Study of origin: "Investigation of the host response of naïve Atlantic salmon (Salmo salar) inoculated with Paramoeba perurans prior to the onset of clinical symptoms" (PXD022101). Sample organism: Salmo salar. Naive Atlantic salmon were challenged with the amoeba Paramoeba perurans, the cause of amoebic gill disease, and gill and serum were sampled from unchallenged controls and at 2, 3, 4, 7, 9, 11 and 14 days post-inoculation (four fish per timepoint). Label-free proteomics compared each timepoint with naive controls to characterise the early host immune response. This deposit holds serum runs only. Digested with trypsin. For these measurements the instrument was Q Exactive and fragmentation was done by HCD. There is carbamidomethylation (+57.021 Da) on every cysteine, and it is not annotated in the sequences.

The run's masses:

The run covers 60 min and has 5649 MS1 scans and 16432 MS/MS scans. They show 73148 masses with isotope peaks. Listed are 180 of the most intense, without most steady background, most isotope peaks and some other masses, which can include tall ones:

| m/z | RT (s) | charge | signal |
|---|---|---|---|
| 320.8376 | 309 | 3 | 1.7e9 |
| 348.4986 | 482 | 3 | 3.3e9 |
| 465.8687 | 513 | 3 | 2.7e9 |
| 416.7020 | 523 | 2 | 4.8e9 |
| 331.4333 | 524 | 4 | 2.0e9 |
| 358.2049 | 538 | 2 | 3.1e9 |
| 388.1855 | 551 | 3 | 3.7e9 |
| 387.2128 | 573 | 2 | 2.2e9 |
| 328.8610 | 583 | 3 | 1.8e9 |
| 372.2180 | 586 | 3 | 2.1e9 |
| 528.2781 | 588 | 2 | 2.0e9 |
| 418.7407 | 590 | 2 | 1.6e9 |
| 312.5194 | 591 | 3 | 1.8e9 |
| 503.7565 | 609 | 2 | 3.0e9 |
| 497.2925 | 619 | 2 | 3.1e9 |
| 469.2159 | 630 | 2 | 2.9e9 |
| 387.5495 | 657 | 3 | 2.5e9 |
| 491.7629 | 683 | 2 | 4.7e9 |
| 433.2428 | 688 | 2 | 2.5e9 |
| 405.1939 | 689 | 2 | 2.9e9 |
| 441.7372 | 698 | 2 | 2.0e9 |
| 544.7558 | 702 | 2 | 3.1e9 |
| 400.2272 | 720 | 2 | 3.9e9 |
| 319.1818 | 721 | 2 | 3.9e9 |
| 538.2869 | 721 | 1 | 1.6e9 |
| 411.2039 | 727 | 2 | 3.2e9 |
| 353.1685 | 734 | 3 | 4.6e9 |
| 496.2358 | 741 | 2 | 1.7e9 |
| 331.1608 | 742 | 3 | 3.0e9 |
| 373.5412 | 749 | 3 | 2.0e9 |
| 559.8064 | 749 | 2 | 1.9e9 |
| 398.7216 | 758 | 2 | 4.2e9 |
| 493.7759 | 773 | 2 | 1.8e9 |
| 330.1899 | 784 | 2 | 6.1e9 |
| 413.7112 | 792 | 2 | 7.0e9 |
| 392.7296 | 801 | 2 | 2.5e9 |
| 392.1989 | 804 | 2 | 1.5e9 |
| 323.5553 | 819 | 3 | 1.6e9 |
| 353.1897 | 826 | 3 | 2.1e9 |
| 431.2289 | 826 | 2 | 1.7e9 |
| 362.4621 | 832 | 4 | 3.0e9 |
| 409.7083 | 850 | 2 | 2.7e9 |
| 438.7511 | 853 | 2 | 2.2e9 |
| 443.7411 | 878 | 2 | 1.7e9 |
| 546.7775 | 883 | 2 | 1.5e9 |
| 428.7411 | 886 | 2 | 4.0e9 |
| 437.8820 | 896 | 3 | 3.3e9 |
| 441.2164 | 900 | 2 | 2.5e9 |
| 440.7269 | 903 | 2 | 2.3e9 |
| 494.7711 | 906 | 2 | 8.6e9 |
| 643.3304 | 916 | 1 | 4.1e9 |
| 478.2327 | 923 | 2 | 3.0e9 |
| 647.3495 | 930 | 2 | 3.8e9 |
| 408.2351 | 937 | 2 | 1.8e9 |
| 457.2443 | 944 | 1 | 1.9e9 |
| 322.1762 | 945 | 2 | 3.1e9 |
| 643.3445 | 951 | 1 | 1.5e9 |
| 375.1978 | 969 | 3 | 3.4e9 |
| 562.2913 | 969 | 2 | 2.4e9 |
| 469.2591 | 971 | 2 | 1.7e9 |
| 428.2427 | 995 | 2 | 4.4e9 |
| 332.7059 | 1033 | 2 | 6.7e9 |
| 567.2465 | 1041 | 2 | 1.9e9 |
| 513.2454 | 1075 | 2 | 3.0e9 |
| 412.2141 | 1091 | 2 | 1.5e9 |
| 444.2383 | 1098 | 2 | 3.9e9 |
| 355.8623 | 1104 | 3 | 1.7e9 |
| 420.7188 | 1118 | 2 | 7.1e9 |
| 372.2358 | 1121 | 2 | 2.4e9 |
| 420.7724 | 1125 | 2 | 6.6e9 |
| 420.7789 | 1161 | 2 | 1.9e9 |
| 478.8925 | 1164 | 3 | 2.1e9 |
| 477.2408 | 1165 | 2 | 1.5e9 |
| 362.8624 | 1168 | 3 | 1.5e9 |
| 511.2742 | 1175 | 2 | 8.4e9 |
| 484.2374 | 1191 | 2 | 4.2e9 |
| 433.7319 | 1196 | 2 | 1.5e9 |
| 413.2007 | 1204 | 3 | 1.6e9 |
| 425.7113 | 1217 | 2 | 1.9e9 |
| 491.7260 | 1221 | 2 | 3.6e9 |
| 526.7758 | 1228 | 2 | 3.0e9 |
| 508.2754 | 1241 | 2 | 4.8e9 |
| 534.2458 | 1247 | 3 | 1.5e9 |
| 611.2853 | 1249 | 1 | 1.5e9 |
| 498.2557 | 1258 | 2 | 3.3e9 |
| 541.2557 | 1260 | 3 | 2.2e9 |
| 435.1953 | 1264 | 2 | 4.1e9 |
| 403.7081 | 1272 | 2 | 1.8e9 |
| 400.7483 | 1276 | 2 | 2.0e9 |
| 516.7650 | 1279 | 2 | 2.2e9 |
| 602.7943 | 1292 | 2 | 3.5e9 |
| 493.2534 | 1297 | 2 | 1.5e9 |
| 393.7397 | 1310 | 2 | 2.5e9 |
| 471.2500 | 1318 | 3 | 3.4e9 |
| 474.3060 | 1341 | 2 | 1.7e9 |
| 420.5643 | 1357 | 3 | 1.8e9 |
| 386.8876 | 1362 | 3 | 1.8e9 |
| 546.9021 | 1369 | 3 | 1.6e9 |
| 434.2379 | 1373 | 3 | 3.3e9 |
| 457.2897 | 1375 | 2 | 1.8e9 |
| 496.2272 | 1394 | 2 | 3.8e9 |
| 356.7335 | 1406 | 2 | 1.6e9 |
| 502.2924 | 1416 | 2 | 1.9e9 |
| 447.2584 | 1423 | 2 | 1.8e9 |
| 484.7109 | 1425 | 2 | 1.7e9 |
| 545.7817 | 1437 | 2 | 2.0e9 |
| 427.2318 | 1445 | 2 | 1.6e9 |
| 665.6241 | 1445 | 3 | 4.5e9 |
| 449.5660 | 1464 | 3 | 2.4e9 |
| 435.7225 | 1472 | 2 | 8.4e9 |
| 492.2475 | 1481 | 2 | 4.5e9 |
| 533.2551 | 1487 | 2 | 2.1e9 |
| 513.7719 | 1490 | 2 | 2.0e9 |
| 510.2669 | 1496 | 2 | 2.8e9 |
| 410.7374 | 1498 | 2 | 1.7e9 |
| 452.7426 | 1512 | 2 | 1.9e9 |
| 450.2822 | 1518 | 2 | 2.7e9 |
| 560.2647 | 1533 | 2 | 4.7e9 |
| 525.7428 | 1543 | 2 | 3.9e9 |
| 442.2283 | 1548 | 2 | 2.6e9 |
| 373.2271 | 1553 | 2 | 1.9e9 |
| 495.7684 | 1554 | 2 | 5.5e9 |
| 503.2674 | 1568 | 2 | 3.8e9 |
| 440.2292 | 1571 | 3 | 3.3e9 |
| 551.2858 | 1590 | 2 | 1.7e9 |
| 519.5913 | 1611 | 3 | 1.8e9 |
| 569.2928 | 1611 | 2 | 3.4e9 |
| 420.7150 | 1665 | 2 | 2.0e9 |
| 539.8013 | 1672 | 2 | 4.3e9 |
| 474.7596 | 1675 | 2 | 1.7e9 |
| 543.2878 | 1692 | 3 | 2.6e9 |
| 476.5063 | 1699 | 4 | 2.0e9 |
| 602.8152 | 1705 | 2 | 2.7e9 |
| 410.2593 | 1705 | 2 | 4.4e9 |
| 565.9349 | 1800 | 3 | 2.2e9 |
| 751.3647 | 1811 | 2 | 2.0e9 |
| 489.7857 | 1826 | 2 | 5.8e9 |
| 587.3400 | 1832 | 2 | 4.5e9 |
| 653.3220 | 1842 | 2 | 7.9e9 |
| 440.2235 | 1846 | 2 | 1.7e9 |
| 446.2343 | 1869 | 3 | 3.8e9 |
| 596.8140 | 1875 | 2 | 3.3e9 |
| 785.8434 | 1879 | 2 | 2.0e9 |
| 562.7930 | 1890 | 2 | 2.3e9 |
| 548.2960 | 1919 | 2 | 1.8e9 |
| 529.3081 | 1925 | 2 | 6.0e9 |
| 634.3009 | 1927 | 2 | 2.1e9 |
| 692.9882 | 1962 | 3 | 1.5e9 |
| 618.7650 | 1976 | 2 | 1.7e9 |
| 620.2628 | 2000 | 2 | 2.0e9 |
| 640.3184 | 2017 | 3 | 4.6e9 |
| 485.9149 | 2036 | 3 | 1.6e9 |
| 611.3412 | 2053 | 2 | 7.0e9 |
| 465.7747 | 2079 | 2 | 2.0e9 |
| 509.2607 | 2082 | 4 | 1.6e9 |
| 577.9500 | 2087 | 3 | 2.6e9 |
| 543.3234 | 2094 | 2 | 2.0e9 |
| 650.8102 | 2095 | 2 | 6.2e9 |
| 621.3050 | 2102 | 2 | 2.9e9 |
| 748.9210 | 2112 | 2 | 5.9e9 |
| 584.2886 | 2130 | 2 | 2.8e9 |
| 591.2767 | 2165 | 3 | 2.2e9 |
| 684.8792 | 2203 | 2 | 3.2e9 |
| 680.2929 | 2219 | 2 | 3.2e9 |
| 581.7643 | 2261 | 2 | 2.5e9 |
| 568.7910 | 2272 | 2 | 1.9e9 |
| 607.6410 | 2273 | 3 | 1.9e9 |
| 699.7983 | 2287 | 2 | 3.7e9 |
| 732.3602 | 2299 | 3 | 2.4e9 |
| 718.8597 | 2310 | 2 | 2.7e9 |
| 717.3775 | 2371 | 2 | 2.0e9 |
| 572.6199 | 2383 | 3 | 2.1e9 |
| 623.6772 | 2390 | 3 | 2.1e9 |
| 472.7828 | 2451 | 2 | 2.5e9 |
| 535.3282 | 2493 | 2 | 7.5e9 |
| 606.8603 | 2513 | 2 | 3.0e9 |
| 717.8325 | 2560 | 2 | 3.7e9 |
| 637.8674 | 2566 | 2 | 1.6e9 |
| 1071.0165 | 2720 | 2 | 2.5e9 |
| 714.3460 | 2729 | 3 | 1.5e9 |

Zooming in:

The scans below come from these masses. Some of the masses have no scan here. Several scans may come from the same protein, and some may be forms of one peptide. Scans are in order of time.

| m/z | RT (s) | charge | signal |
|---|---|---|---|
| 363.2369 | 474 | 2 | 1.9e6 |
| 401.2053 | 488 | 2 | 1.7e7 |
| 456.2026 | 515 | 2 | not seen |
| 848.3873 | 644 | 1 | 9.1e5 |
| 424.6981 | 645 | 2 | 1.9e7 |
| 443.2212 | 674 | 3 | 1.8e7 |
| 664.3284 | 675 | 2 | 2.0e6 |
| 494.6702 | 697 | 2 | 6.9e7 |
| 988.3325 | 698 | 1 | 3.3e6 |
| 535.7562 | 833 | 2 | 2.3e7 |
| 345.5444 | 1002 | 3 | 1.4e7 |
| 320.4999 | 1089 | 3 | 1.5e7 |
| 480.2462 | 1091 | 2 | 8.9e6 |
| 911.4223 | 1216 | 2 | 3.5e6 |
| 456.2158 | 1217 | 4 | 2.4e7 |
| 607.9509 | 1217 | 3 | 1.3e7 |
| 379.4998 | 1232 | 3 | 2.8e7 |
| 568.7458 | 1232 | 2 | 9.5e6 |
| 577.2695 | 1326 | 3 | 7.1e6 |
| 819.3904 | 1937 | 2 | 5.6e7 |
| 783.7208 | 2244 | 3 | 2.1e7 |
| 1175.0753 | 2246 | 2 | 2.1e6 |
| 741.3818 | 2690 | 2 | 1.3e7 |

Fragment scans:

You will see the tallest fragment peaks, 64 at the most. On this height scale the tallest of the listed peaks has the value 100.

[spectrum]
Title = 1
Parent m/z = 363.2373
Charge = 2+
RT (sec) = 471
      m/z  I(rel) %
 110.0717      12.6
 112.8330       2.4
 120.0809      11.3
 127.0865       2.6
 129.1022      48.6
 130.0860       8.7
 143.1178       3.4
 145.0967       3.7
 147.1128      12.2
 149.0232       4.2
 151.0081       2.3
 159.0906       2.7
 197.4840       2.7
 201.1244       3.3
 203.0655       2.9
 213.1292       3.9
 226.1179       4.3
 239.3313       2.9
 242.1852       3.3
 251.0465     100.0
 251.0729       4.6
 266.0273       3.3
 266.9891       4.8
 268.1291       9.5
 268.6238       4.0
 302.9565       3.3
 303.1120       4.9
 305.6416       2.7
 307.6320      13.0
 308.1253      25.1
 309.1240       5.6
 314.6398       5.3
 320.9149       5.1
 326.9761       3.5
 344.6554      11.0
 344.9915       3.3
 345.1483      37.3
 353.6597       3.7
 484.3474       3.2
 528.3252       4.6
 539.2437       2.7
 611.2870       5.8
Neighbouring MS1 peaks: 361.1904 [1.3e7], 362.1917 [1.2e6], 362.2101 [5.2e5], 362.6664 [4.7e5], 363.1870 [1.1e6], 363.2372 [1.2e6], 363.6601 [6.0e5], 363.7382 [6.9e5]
Likeliest peptide: unknown

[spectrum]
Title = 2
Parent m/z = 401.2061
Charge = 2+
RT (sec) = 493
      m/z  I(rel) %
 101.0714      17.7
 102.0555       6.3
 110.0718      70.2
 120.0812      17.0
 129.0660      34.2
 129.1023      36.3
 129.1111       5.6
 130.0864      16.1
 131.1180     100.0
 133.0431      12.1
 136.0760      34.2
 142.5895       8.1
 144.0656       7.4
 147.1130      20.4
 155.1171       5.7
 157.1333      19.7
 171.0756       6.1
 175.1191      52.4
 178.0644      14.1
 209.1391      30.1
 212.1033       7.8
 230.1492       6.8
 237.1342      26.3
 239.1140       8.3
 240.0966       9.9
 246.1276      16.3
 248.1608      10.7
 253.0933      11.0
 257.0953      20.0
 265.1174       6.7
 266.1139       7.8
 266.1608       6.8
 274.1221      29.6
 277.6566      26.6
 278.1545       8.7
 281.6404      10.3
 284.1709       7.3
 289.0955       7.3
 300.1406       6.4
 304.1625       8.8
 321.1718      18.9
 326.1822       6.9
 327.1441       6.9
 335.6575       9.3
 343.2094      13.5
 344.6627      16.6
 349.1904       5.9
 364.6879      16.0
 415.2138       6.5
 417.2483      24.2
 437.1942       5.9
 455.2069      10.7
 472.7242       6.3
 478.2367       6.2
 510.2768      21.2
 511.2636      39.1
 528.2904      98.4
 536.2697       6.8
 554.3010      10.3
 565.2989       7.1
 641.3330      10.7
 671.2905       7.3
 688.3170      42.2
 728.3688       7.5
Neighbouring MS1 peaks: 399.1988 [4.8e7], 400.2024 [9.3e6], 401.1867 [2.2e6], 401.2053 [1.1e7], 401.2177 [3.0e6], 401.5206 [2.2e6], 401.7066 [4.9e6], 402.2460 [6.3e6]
Likeliest peptide: LCQGPAR [very likely, 90%]
From: Complement component C6 (CO6, C0H9G0)
Assignments:
y1 175.1191
y3 343.2094
y5 528.2904
y6 688.3170
y6 2+ 344.6627
b2 274.1221
y3-NH3 326.1822
y5-NH3 511.2636
y6-NH3 671.2905
a2 246.1276
imm Q 101.0714
imm C(cam) 133.0431
Probable co-eluting peptide: EQDTSSHLER (3+, m/z 401.19): y2 304.1625, y3 417.2483, y4 554.3010, y5 641.3330, y6 728.3688

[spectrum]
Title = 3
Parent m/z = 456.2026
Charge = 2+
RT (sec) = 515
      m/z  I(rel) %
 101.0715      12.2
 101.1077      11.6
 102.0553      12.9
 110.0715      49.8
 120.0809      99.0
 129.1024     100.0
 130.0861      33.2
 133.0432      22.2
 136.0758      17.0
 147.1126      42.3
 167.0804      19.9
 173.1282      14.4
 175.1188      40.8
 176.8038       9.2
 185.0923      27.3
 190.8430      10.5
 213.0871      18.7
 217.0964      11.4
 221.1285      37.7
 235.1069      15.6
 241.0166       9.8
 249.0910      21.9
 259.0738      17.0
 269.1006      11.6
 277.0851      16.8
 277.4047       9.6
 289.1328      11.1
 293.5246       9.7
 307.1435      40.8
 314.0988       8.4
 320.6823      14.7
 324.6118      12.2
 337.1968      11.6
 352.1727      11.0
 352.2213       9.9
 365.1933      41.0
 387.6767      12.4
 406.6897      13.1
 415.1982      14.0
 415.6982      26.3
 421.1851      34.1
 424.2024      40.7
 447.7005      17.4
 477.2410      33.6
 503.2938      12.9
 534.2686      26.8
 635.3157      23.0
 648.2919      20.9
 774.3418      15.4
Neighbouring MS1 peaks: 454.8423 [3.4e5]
Likeliest peptide: M(ox)ETLNCK [near certain, 99%]
From: Complement component C6 (CO6, C0H9G0)
Assignments:
y1 147.1126
y2 307.1435
y3 421.1851
y4 534.2686
y5 635.3157
b2 277.0851
y1-H2O 129.1024
y1-NH3 130.0861
y2-H2O 289.1328
b2-CH4SO 213.0871
b2-H2O 259.0738
a2 249.0910
prec-CH4SO 2+ 424.2024
imm K 101.1077
imm E 102.0553
imm C(cam) 133.0432

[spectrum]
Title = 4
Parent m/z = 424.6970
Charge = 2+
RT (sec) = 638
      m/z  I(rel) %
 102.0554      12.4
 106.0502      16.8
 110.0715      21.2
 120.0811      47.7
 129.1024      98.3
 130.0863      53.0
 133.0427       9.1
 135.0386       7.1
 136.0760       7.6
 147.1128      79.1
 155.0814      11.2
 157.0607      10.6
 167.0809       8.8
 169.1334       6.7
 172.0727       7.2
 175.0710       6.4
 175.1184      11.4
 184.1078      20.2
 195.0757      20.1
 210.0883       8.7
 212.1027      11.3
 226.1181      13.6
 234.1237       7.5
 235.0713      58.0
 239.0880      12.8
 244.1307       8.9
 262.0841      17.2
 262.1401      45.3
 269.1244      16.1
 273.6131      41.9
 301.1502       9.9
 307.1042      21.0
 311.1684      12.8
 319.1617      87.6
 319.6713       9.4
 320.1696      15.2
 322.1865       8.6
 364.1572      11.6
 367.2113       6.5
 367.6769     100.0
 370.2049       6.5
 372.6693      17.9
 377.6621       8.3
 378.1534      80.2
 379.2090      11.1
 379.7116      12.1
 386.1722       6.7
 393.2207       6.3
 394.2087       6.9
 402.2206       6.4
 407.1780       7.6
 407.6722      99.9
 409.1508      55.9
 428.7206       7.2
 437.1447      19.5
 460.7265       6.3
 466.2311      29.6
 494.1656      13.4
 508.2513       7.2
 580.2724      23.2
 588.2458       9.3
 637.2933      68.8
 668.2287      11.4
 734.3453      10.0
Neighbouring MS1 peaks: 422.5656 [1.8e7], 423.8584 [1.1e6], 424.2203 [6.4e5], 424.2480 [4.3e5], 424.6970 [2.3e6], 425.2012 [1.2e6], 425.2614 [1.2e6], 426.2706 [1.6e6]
Likeliest peptide: NPGNFGDK [near certain, 99%]
From: a variant or close relative of Beta-2-microglobulin (B2MG, B9EM81)
Assignments:
y1 147.1128
y2 262.1401
y3 319.1617
y4 466.2311
y5 580.2724
y6 637.2933
y7 734.3453
y7 2+ 367.6769
b2 212.1027
b3 269.1244
y1-H2O 129.1024
y1-NH3 130.0863
y2-H2O 244.1307
y3-H2O 301.1502
b2-NH3 195.0757
a2 184.1078
int. PG 155.0814
int. GN 172.0727
imm F 120.0811

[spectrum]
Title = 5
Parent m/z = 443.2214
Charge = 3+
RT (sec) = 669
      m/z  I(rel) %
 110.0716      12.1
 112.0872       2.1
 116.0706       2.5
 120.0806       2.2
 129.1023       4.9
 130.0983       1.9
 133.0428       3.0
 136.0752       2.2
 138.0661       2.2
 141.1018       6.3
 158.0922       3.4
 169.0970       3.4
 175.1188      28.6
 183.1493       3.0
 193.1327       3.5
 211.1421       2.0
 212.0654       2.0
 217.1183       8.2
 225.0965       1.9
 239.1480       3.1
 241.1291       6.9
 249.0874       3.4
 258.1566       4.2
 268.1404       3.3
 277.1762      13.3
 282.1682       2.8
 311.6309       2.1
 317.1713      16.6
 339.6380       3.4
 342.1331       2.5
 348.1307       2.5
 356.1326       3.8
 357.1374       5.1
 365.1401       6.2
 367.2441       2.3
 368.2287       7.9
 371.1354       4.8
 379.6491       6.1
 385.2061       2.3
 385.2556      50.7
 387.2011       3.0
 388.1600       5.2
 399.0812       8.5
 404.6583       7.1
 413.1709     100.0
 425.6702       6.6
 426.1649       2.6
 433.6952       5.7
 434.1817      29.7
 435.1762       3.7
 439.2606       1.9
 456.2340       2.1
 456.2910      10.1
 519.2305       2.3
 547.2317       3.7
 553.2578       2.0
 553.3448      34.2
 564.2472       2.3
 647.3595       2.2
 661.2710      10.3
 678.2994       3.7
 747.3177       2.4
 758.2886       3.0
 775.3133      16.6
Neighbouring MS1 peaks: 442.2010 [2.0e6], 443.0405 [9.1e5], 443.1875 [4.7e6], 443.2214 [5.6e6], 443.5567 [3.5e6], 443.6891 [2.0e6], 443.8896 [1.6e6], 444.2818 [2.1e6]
Likeliest peptide: TRECNNPAPLR [near certain, 99%]
From: Complement component C6 (CO6, C0H9G0)
Assignments:
y1 175.1188
y3 385.2556
y3 2+ 193.1327
y4 456.2910
y5 553.3448
y5 2+ 277.1762
b2 258.1566
b3 387.2011
b4 547.2317
b5 661.2710
b6 775.3133
b6 2+ 388.1600
y1-NH3 158.0922
y3-H2O 367.2441
y3-NH3 368.2287
y4-NH3 439.2606
b2-NH3 241.1291
b6-NH3 758.2886
b6-NH3 2+ 379.6491
a4 519.2305
a6 747.3177
int. PA-CO 141.1018
int. PA 169.0970
int. PL-CO 183.1493
int. PL 211.1421
imm R-NH3 112.0872
imm C(cam) 133.0428

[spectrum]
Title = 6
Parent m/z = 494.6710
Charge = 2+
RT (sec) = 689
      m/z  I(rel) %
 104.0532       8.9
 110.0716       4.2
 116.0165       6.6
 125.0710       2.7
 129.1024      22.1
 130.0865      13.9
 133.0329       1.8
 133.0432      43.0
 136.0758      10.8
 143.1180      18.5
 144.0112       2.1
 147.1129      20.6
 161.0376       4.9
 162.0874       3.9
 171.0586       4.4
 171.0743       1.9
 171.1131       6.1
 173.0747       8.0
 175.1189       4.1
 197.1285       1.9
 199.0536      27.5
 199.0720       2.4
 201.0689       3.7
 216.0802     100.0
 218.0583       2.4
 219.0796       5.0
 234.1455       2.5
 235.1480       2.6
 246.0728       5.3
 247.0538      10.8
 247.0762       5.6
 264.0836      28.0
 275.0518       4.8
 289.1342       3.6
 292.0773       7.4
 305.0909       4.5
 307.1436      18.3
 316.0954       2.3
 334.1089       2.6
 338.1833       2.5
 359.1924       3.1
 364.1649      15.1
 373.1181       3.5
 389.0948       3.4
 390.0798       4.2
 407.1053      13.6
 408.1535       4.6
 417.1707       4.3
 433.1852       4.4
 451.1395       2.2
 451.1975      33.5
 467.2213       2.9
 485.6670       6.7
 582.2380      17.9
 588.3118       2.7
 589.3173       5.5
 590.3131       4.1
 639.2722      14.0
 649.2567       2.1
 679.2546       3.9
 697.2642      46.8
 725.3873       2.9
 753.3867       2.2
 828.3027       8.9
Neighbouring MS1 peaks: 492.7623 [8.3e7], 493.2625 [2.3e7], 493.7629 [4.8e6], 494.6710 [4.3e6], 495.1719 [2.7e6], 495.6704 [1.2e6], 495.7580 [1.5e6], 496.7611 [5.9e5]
Likeliest peptide: CMDMSGCK [near certain, 99%]
From: CD59 glycoprotein (ly97.3, A0A1S3QTX5)
Assignments:
y1 147.1129
y2 307.1436
y3 364.1649
y4 451.1975
y5 582.2380
y6 697.2642
y7 828.3027
b2 292.0773
b3 407.1053
y1-H2O 129.1024
y1-NH3 130.0865
y2-H2O 289.1342
y4-H2O 433.1852
y6-H2O 679.2546
b3-H2O 389.0948
a1 133.0432
a2 264.0836
prec-H2O 2+ 485.6670
int. MS-H2O 201.0689
int. GC 218.0583
int. MS 219.0796
int. MD 247.0762
int. SGC 305.0909
int. DMS-H2O 316.0954
int. DMS 334.1089
imm M 104.0532

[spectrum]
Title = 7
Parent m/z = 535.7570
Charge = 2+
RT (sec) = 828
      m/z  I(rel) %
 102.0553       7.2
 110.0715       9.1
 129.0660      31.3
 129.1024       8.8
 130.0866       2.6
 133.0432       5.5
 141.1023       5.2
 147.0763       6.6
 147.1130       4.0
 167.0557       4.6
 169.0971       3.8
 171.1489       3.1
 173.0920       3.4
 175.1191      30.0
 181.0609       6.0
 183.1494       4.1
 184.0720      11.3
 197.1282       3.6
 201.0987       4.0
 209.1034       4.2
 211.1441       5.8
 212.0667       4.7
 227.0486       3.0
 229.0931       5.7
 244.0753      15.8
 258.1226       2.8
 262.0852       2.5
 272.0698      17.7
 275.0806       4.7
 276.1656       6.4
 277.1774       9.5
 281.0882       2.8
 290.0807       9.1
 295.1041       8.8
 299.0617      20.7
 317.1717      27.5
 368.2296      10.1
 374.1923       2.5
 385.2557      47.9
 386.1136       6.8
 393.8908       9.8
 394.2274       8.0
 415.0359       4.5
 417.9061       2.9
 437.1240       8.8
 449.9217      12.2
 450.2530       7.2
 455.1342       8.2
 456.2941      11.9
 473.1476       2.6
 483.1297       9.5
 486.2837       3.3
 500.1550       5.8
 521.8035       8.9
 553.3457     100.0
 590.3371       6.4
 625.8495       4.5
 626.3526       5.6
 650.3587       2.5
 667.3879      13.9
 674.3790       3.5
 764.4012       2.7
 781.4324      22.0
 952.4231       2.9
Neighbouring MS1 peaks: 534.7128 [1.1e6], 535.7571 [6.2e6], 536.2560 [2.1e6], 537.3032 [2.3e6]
Against scan 5, the neutral mass is about 257.14 Da lighter. Shared peaks include scan 5's y1, y3, y4, y5 and y5 2+. Shifted by that mass: scan 5's b4 to 290.0807 (b2 here).
Likeliest peptide: ECNNPAPLR [near certain, 99%]
From: Complement component C6 (CO6, C0H9G0)
Assignments:
y1 175.1191
y3 385.2557
y4 456.2941
y5 553.3457
y5 2+ 277.1774
y6 667.3879
y7 781.4324
b2 290.0807
y3-NH3 368.2296
y6-NH3 650.3587
y7-NH3 764.4012
b2-H2O 272.0698
b3-H2O 386.1136
b4-H2O 500.1550
a1 102.0553
a2 262.0852
int. PA-CO 141.1023
int. PA 169.0971
int. PL-CO 183.1494
int. NN-CO 201.0987
int. PL 211.1441
int. NN 229.0931
int. CN 275.0806
imm C(cam) 133.0432

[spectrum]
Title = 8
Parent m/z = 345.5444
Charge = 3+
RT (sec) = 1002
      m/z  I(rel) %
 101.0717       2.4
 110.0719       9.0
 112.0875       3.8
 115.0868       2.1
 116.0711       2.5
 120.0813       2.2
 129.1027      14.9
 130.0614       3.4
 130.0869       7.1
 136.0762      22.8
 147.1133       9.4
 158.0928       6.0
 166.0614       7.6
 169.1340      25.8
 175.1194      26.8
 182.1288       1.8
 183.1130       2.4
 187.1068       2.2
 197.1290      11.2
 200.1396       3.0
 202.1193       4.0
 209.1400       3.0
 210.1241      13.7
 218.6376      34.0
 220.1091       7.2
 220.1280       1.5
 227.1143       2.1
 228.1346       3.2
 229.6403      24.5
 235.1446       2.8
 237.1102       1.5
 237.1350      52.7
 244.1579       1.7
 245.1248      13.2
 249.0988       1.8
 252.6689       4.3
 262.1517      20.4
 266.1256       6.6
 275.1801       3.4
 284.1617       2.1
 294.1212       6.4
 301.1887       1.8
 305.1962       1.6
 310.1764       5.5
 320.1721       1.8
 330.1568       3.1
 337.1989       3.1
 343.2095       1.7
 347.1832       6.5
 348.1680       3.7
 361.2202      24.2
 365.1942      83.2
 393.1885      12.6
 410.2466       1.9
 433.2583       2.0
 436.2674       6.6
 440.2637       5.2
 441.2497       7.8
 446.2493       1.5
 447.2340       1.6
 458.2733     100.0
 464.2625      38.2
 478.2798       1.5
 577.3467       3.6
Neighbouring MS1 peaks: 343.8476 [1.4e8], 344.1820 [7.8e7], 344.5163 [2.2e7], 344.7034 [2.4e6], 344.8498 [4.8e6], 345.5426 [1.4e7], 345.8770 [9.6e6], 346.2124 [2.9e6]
Likeliest peptide: VHQVLPVSR [very likely, 90%]
From: Complement component C6 (CO6, C0H9G0)
Assignments:
y1 175.1194
y2 262.1517
y3 361.2202
y4 458.2733
y4 2+ 229.6403
b2 237.1350
b3 365.1942
b4 464.2625
b5 577.3467
y1-NH3 158.0928
y2-NH3 245.1248
y3-H2O 343.2095
y4-H2O 440.2637
y4-NH3 441.2497
b3-H2O 347.1832
b3-NH3 348.1680
b4-H2O 446.2493
b4-NH3 447.2340
a2 209.1400
a3 337.1989
a4 436.2674
int. PV-CO 169.1340
int. VS 187.1068
int. PV 197.1290
int. QV-CO 200.1396
int. QV 228.1346
int. HQ 266.1256
int. PVS 284.1617
int. HQVL 478.2798
imm Q 101.0717
imm H 110.0719
imm R-NH3 112.0875

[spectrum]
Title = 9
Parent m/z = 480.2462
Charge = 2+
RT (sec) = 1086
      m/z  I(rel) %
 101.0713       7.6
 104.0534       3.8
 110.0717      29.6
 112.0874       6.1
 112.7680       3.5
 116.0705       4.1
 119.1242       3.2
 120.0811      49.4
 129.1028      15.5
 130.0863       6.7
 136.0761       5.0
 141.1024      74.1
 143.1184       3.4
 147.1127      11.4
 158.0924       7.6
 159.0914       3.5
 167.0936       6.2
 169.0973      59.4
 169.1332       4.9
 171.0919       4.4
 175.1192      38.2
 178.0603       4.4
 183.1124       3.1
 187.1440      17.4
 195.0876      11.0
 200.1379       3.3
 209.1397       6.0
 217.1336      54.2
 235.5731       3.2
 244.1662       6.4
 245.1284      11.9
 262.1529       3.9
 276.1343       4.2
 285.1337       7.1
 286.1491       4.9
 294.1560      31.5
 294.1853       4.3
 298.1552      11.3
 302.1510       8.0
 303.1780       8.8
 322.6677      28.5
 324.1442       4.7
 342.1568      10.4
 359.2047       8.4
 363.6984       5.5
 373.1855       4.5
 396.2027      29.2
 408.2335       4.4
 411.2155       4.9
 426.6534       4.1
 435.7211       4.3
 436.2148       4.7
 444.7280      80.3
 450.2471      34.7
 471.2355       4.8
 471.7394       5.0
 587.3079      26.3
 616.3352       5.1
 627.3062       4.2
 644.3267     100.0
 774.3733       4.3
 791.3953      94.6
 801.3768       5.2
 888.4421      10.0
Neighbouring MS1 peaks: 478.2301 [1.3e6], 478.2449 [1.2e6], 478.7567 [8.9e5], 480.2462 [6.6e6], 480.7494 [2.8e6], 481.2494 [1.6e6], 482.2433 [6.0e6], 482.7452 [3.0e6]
Likeliest peptide: APFGHFQR [near certain, 99%]
From: CD59 glycoprotein (ly97.3, A0A1S3QTX5)
Assignments:
y1 175.1192
y2 303.1780
y3 450.2471
y4 587.3079
y4 2+ 294.1560
y5 644.3267
y5 2+ 322.6677
y6 791.3953
y6 2+ 396.2027
y7 888.4421
y7 2+ 444.7280
b2 169.0973
b4 373.1855
y1-NH3 158.0924
y2-NH3 286.1491
y5-NH3 627.3062
y6-NH3 774.3733
y7-NH3 2+ 436.2148
b3-H2O 298.1552
a2 141.1024
int. GH-CO 167.0936
int. GH 195.0876
int. PF-CO 217.1336
int. PF 245.1284
int. FQ 276.1343
int. HF 285.1337
int. PFG 302.1510
int. FGH 342.1568
imm Q 101.0713
imm H 110.0717
imm R-NH3 112.0874
imm F 120.0811

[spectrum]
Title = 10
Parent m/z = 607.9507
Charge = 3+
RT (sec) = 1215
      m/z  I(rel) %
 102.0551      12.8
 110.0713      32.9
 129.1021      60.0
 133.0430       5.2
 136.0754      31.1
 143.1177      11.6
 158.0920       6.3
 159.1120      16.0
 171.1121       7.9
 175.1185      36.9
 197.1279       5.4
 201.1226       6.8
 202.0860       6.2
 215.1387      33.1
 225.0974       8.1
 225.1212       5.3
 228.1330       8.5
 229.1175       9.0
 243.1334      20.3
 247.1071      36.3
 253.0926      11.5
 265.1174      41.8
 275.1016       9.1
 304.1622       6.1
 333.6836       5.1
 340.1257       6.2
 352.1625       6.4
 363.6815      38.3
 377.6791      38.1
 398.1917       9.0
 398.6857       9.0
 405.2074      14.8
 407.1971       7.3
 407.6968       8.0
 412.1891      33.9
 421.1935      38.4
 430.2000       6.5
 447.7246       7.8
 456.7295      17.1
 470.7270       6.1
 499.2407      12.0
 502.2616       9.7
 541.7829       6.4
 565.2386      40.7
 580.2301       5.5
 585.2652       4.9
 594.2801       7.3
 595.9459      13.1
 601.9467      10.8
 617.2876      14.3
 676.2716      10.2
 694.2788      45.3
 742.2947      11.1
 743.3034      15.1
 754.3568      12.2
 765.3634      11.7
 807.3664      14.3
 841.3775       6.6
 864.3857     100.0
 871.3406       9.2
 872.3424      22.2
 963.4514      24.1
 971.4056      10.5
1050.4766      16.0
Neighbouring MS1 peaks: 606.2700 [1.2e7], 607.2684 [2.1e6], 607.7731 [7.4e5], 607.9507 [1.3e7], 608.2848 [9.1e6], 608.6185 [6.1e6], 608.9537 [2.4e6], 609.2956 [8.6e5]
Likeliest peptide: EYKVDHSVGLECTER [near certain, 99%]
From: Complement component C6 (CO6, C0H9G0)
Assignments:
y1 175.1185
y2 304.1622
y3 405.2074
y4 565.2386
y5 694.2788
y6 807.3664
y7 864.3857
y8 963.4514
y9 1050.4766
y10 2+ 594.2801
y13 2+ 765.3634
b7 2+ 430.2000
y1-NH3 158.0920
y5-H2O 676.2716
y10-H2O 2+ 585.2652
b2-H2O 275.1016
b4-H2O 502.2616
b5-H2O 617.2876
b6-H2O 754.3568
b6-H2O 2+ 377.6791
b7-H2O 841.3775
b7-H2O 2+ 421.1935
b8-H2O 2+ 470.7270
b9-H2O 2+ 499.2407
a1 102.0551
a2 265.1174
prec-H2O 3+ 601.9467
int. GL-CO 143.1177
int. GL 171.1121
int. LE-CO 215.1387
int. HS 225.0974
int. LE-H2O 225.1212
int. LE 243.1334
int. DH 253.0926
int. DHS 340.1257
int. VDH 352.1625
imm H 110.0713
imm C(cam) 133.0430
imm Y 136.0754

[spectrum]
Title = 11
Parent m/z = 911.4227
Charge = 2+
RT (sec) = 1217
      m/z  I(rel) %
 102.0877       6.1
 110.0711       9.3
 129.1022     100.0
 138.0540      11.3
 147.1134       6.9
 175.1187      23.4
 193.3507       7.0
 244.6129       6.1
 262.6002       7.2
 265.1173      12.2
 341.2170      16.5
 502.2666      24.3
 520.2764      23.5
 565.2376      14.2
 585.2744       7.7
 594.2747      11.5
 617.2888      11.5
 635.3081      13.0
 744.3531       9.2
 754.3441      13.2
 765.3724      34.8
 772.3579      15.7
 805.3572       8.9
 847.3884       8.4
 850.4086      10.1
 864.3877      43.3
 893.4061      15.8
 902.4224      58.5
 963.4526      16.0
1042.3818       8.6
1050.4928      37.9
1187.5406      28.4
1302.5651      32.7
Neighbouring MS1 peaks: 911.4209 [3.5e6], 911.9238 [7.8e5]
The same neutral mass as scan 10, at another charge and at about the same time. Recurring here: that scan's y1, y4, y7, y8, y9, y10 2+ and y13 2+.
Likeliest peptide: EYKVDHSVGLECTER [near certain, 99%]
From: Complement component C6 (CO6, C0H9G0)
Assignments:
y1 175.1187
y4 565.2376
y7 864.3877
y8 963.4526
y9 1050.4928
y10 1187.5406
y10 2+ 594.2747
y11 1302.5651
y13 2+ 765.3724
b4 520.2764
b5 635.3081
b6 772.3579
y10-H2O 2+ 585.2744
b4-H2O 502.2666
b5-H2O 617.2888
b6-H2O 754.3441
a2 265.1173
prec-H2O 2+ 902.4224
imm H 110.0711

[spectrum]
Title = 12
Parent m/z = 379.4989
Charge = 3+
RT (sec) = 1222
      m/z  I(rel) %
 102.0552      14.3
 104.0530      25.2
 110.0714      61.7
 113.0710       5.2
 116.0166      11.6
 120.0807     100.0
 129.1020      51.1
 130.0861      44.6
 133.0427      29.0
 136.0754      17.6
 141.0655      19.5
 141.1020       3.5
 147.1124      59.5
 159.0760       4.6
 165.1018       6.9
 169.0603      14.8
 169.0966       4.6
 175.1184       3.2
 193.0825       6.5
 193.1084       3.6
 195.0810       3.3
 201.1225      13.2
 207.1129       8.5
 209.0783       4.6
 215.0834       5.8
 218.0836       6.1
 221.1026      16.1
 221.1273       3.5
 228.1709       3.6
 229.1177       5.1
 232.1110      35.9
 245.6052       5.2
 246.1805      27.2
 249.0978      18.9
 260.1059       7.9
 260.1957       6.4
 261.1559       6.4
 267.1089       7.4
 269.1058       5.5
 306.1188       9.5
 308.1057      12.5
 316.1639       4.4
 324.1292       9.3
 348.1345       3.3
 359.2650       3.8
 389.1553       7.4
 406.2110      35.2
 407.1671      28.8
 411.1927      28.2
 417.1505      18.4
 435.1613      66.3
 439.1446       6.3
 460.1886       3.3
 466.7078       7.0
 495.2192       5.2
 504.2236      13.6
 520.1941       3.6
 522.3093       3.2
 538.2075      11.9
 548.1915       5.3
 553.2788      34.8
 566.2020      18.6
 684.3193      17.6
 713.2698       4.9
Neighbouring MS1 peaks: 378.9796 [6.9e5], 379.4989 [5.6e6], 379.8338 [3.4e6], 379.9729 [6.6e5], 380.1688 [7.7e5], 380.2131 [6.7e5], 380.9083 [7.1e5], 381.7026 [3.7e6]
Likeliest peptide: EGEHMFCVK [near certain, 99%]
From: Complement component C6 (CO6, C0H9G0)
Assignments:
y1 147.1124
y2 246.1805
y3 406.2110
y4 553.2788
y5 684.3193
y6 2+ 411.1927
y8 2+ 504.2236
y1-H2O 129.1020
y1-NH3 130.0861
y2-H2O 228.1709
y7-H2O 2+ 466.7078
y8-H2O 2+ 495.2192
b2-H2O 169.0603
b4-H2O 435.1613
b4-H2O 2+ 218.0836
b5-H2O 566.2020
b6-H2O 713.2698
a1 102.0552
a2 159.0760
int. CV-CO 232.1110
int. EH-H2O 249.0978
int. CV 260.1059
int. EH 267.1089
int. HM 269.1058
int. GEH-H2O 306.1188
int. FC 308.1057
int. GEH 324.1292
int. MFC 439.1446
imm M 104.0530
imm H 110.0714
imm F 120.0807
imm C(cam) 133.0427

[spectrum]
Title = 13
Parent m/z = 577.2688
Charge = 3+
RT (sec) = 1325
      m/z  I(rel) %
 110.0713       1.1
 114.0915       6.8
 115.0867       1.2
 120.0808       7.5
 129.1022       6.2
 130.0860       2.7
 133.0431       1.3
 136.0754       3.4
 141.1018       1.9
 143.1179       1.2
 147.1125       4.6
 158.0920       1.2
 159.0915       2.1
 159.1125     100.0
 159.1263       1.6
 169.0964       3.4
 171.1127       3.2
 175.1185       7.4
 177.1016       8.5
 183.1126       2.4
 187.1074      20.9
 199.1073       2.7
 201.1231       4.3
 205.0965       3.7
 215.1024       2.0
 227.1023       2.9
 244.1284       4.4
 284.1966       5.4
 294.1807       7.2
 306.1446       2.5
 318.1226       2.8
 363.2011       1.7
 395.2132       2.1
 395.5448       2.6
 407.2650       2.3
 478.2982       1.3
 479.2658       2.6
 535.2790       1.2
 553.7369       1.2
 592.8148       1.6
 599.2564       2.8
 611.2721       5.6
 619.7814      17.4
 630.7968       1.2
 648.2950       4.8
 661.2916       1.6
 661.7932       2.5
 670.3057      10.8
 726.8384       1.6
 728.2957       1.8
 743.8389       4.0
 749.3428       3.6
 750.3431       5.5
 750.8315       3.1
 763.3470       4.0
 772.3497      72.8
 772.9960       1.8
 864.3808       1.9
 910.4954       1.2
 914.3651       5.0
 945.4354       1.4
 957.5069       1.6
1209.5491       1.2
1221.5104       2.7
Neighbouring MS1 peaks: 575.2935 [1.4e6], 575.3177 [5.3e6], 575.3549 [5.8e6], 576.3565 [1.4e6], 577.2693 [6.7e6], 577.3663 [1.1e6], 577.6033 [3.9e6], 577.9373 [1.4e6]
Likeliest peptide: SVGFTPARGEEYTCR [near certain, 99%]
From: Beta-2-microglobulin (B2MG, B9EM81)
Assignments:
y1 175.1185
y4 599.2564
y5 728.2957
y7 914.3651
y10 2+ 619.7814
y11 2+ 670.3057
y12 2+ 743.8389
y13 2+ 772.3497
b2 187.1074
b3 244.1284
y1-NH3 158.0920
y2-NH3 318.1226
y10-NH3 2+ 611.2721
y11-NH3 2+ 661.7932
y13-H2O 2+ 763.3470
b2-H2O 169.0964
a2 159.1125
int. TP-CO 171.1127
int. GF-CO 177.1016
int. TP 199.1073
int. GF 205.0965
int. GFT 306.1446
imm F 120.0808
imm C(cam) 133.0431
imm Y 136.0754

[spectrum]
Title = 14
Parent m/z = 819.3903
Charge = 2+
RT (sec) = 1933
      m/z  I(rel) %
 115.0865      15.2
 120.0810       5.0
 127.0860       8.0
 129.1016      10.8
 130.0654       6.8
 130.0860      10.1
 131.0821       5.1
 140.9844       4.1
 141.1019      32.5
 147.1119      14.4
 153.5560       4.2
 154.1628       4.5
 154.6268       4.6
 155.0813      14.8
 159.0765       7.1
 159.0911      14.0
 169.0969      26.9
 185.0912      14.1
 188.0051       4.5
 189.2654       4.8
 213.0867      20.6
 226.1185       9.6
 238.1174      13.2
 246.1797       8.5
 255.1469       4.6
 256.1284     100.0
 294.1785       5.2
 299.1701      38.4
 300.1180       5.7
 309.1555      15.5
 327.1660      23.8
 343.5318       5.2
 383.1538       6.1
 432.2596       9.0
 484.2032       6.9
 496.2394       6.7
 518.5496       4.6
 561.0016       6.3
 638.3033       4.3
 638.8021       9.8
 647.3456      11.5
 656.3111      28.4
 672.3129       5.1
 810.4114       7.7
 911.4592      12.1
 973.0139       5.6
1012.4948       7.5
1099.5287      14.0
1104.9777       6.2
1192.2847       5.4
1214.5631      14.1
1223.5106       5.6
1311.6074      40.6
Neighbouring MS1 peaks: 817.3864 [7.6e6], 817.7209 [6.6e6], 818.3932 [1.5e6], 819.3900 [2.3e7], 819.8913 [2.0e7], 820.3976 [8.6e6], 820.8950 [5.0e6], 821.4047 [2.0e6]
Likeliest peptide: TGPAPDSTTYTNWVK [near certain, 99%]
From: Complement component C6 (CO6, C0H9G0)
Assignments:
y1 147.1119
y2 246.1797
y3 432.2596
y5 647.3456
y6 810.4114
y7 911.4592
y8 1012.4948
y9 1099.5287
y10 1214.5631
y11 1311.6074
y11 2+ 656.3111
b2 159.0765
b3 256.1284
b4 327.1660
y1-H2O 129.1016
y1-NH3 130.0860
b3-H2O 238.1174
b4-H2O 309.1555
a2 131.0821
a4 299.1701
int. GP-CO 127.0860
int. PA-CO 141.1019
int. GP 155.0813
int. PA 169.0969
int. PD-CO 185.0912
int. PD 213.0867
int. GPA 226.1185
int. PDS 300.1180
imm W 159.0911

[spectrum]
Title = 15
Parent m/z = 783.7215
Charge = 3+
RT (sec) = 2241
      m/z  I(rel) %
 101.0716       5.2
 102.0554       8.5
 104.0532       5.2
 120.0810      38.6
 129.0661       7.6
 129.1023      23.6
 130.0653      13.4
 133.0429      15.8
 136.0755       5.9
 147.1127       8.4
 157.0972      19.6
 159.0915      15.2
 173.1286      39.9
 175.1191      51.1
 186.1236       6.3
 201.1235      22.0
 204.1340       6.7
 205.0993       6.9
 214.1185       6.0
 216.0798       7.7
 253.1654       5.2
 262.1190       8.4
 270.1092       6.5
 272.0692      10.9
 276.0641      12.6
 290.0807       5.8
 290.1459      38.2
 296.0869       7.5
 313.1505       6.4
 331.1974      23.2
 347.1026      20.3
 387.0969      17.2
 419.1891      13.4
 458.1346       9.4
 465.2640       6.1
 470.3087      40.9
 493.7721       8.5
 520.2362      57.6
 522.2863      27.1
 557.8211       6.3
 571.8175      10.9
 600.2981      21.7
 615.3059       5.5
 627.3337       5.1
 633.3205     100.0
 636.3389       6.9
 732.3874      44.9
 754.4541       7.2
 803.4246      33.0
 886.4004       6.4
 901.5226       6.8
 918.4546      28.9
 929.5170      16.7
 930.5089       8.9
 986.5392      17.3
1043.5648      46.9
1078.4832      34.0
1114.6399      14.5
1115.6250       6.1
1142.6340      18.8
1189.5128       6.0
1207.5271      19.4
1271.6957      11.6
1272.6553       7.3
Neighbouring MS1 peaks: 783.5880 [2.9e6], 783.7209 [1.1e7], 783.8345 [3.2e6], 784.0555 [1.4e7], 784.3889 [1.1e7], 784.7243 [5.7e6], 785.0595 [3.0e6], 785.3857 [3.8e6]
Likeliest peptide: SLLRPSQFGGVECDAVLTEDR [near certain, 99%]
From: Complement component C6 (CO6, C0H9G0)
Assignments:
y1 175.1191
y2 290.1459
y3 419.1891
y4 520.2362
y5 633.3205
y6 732.3874
y7 803.4246
y8 918.4546
y9 1078.4832
y10 1207.5271
b2 201.1235
b4 470.3087
b8 929.5170
b8 2+ 465.2640
b9 986.5392
b9 2+ 493.7721
b10 1043.5648
b10 2+ 522.2863
b11 1142.6340
b11 2+ 571.8175
b12 2+ 636.3389
y5-H2O 615.3059
y10-H2O 1189.5128
b12-H2O 2+ 627.3337
a2 173.1286
a8 901.5226
a11 1114.6399
int. GV-CO 129.1023
int. GV 157.0972
int. FG 205.0993
int. GGV 214.1185
int. FGG 262.1190
int. EC-H2O 272.0692
int. CD 276.0641
int. EC 290.0807
int. PSQ 313.1505
int. CDA 347.1026
imm Q 101.0716
imm E 102.0554
imm F 120.0810
imm C(cam) 133.0429

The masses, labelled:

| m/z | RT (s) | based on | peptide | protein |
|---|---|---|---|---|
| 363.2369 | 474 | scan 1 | unknown | - |
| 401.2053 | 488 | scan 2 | LCQGPAR | CO6 |
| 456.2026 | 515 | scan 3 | M(ox)ETLNCK | CO6 |
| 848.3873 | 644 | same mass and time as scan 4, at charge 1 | NPGNFGDK | a variant or close relative of B2MG |
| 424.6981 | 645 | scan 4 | NPGNFGDK | a variant or close relative of B2MG |
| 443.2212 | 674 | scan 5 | TRECNNPAPLR | CO6 |
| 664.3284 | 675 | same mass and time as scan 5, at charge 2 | TRECNNPAPLR | CO6 |
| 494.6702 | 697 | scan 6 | CMDMSGCK | ly97.3 |
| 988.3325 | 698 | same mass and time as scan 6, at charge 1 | CMDMSGCK | ly97.3 |
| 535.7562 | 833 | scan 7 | ECNNPAPLR | CO6 |
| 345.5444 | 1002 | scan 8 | VHQVLPVSR | CO6 |
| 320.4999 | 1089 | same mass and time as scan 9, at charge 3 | APFGHFQR | ly97.3 |
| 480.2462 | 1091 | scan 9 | APFGHFQR | ly97.3 |
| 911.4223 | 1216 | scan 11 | EYKVDHSVGLECTER | CO6 |
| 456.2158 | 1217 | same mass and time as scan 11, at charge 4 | EYKVDHSVGLECTER | CO6 |
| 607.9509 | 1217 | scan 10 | EYKVDHSVGLECTER | CO6 |
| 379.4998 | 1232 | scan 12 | EGEHMFCVK | CO6 |
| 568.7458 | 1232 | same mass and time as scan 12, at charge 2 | EGEHMFCVK | CO6 |
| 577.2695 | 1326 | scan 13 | SVGFTPARGEEYTCR | B2MG |
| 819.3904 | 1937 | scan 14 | TGPAPDSTTYTNWVK | CO6 |
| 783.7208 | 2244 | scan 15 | SLLRPSQFGGVECDAVLTEDR | CO6 |
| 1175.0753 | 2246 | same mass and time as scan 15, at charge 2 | SLLRPSQFGGVECDAVLTEDR | CO6 |
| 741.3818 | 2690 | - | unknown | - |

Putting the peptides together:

- Scans 2, 3, 5, 7, 8, 10, 11, 12, 14 and 15: 9 peptides of Complement component C6 (CO6, C0H9G0). These scans cover residues 106-126, 136-142, 320-328, 464-478, 590-600, 604-610, 725-739 and 895-903 of its 940 residues.
- Scans 4 and 13: 2 peptides of Beta-2-microglobulin (B2MG, B9EM81) or of its close relatives.
- Scans 6 and 9: 2 peptides of CD59 glycoprotein (ly97.3, A0A1S3QTX5). These scans cover residues 56-71 of its 92 residues.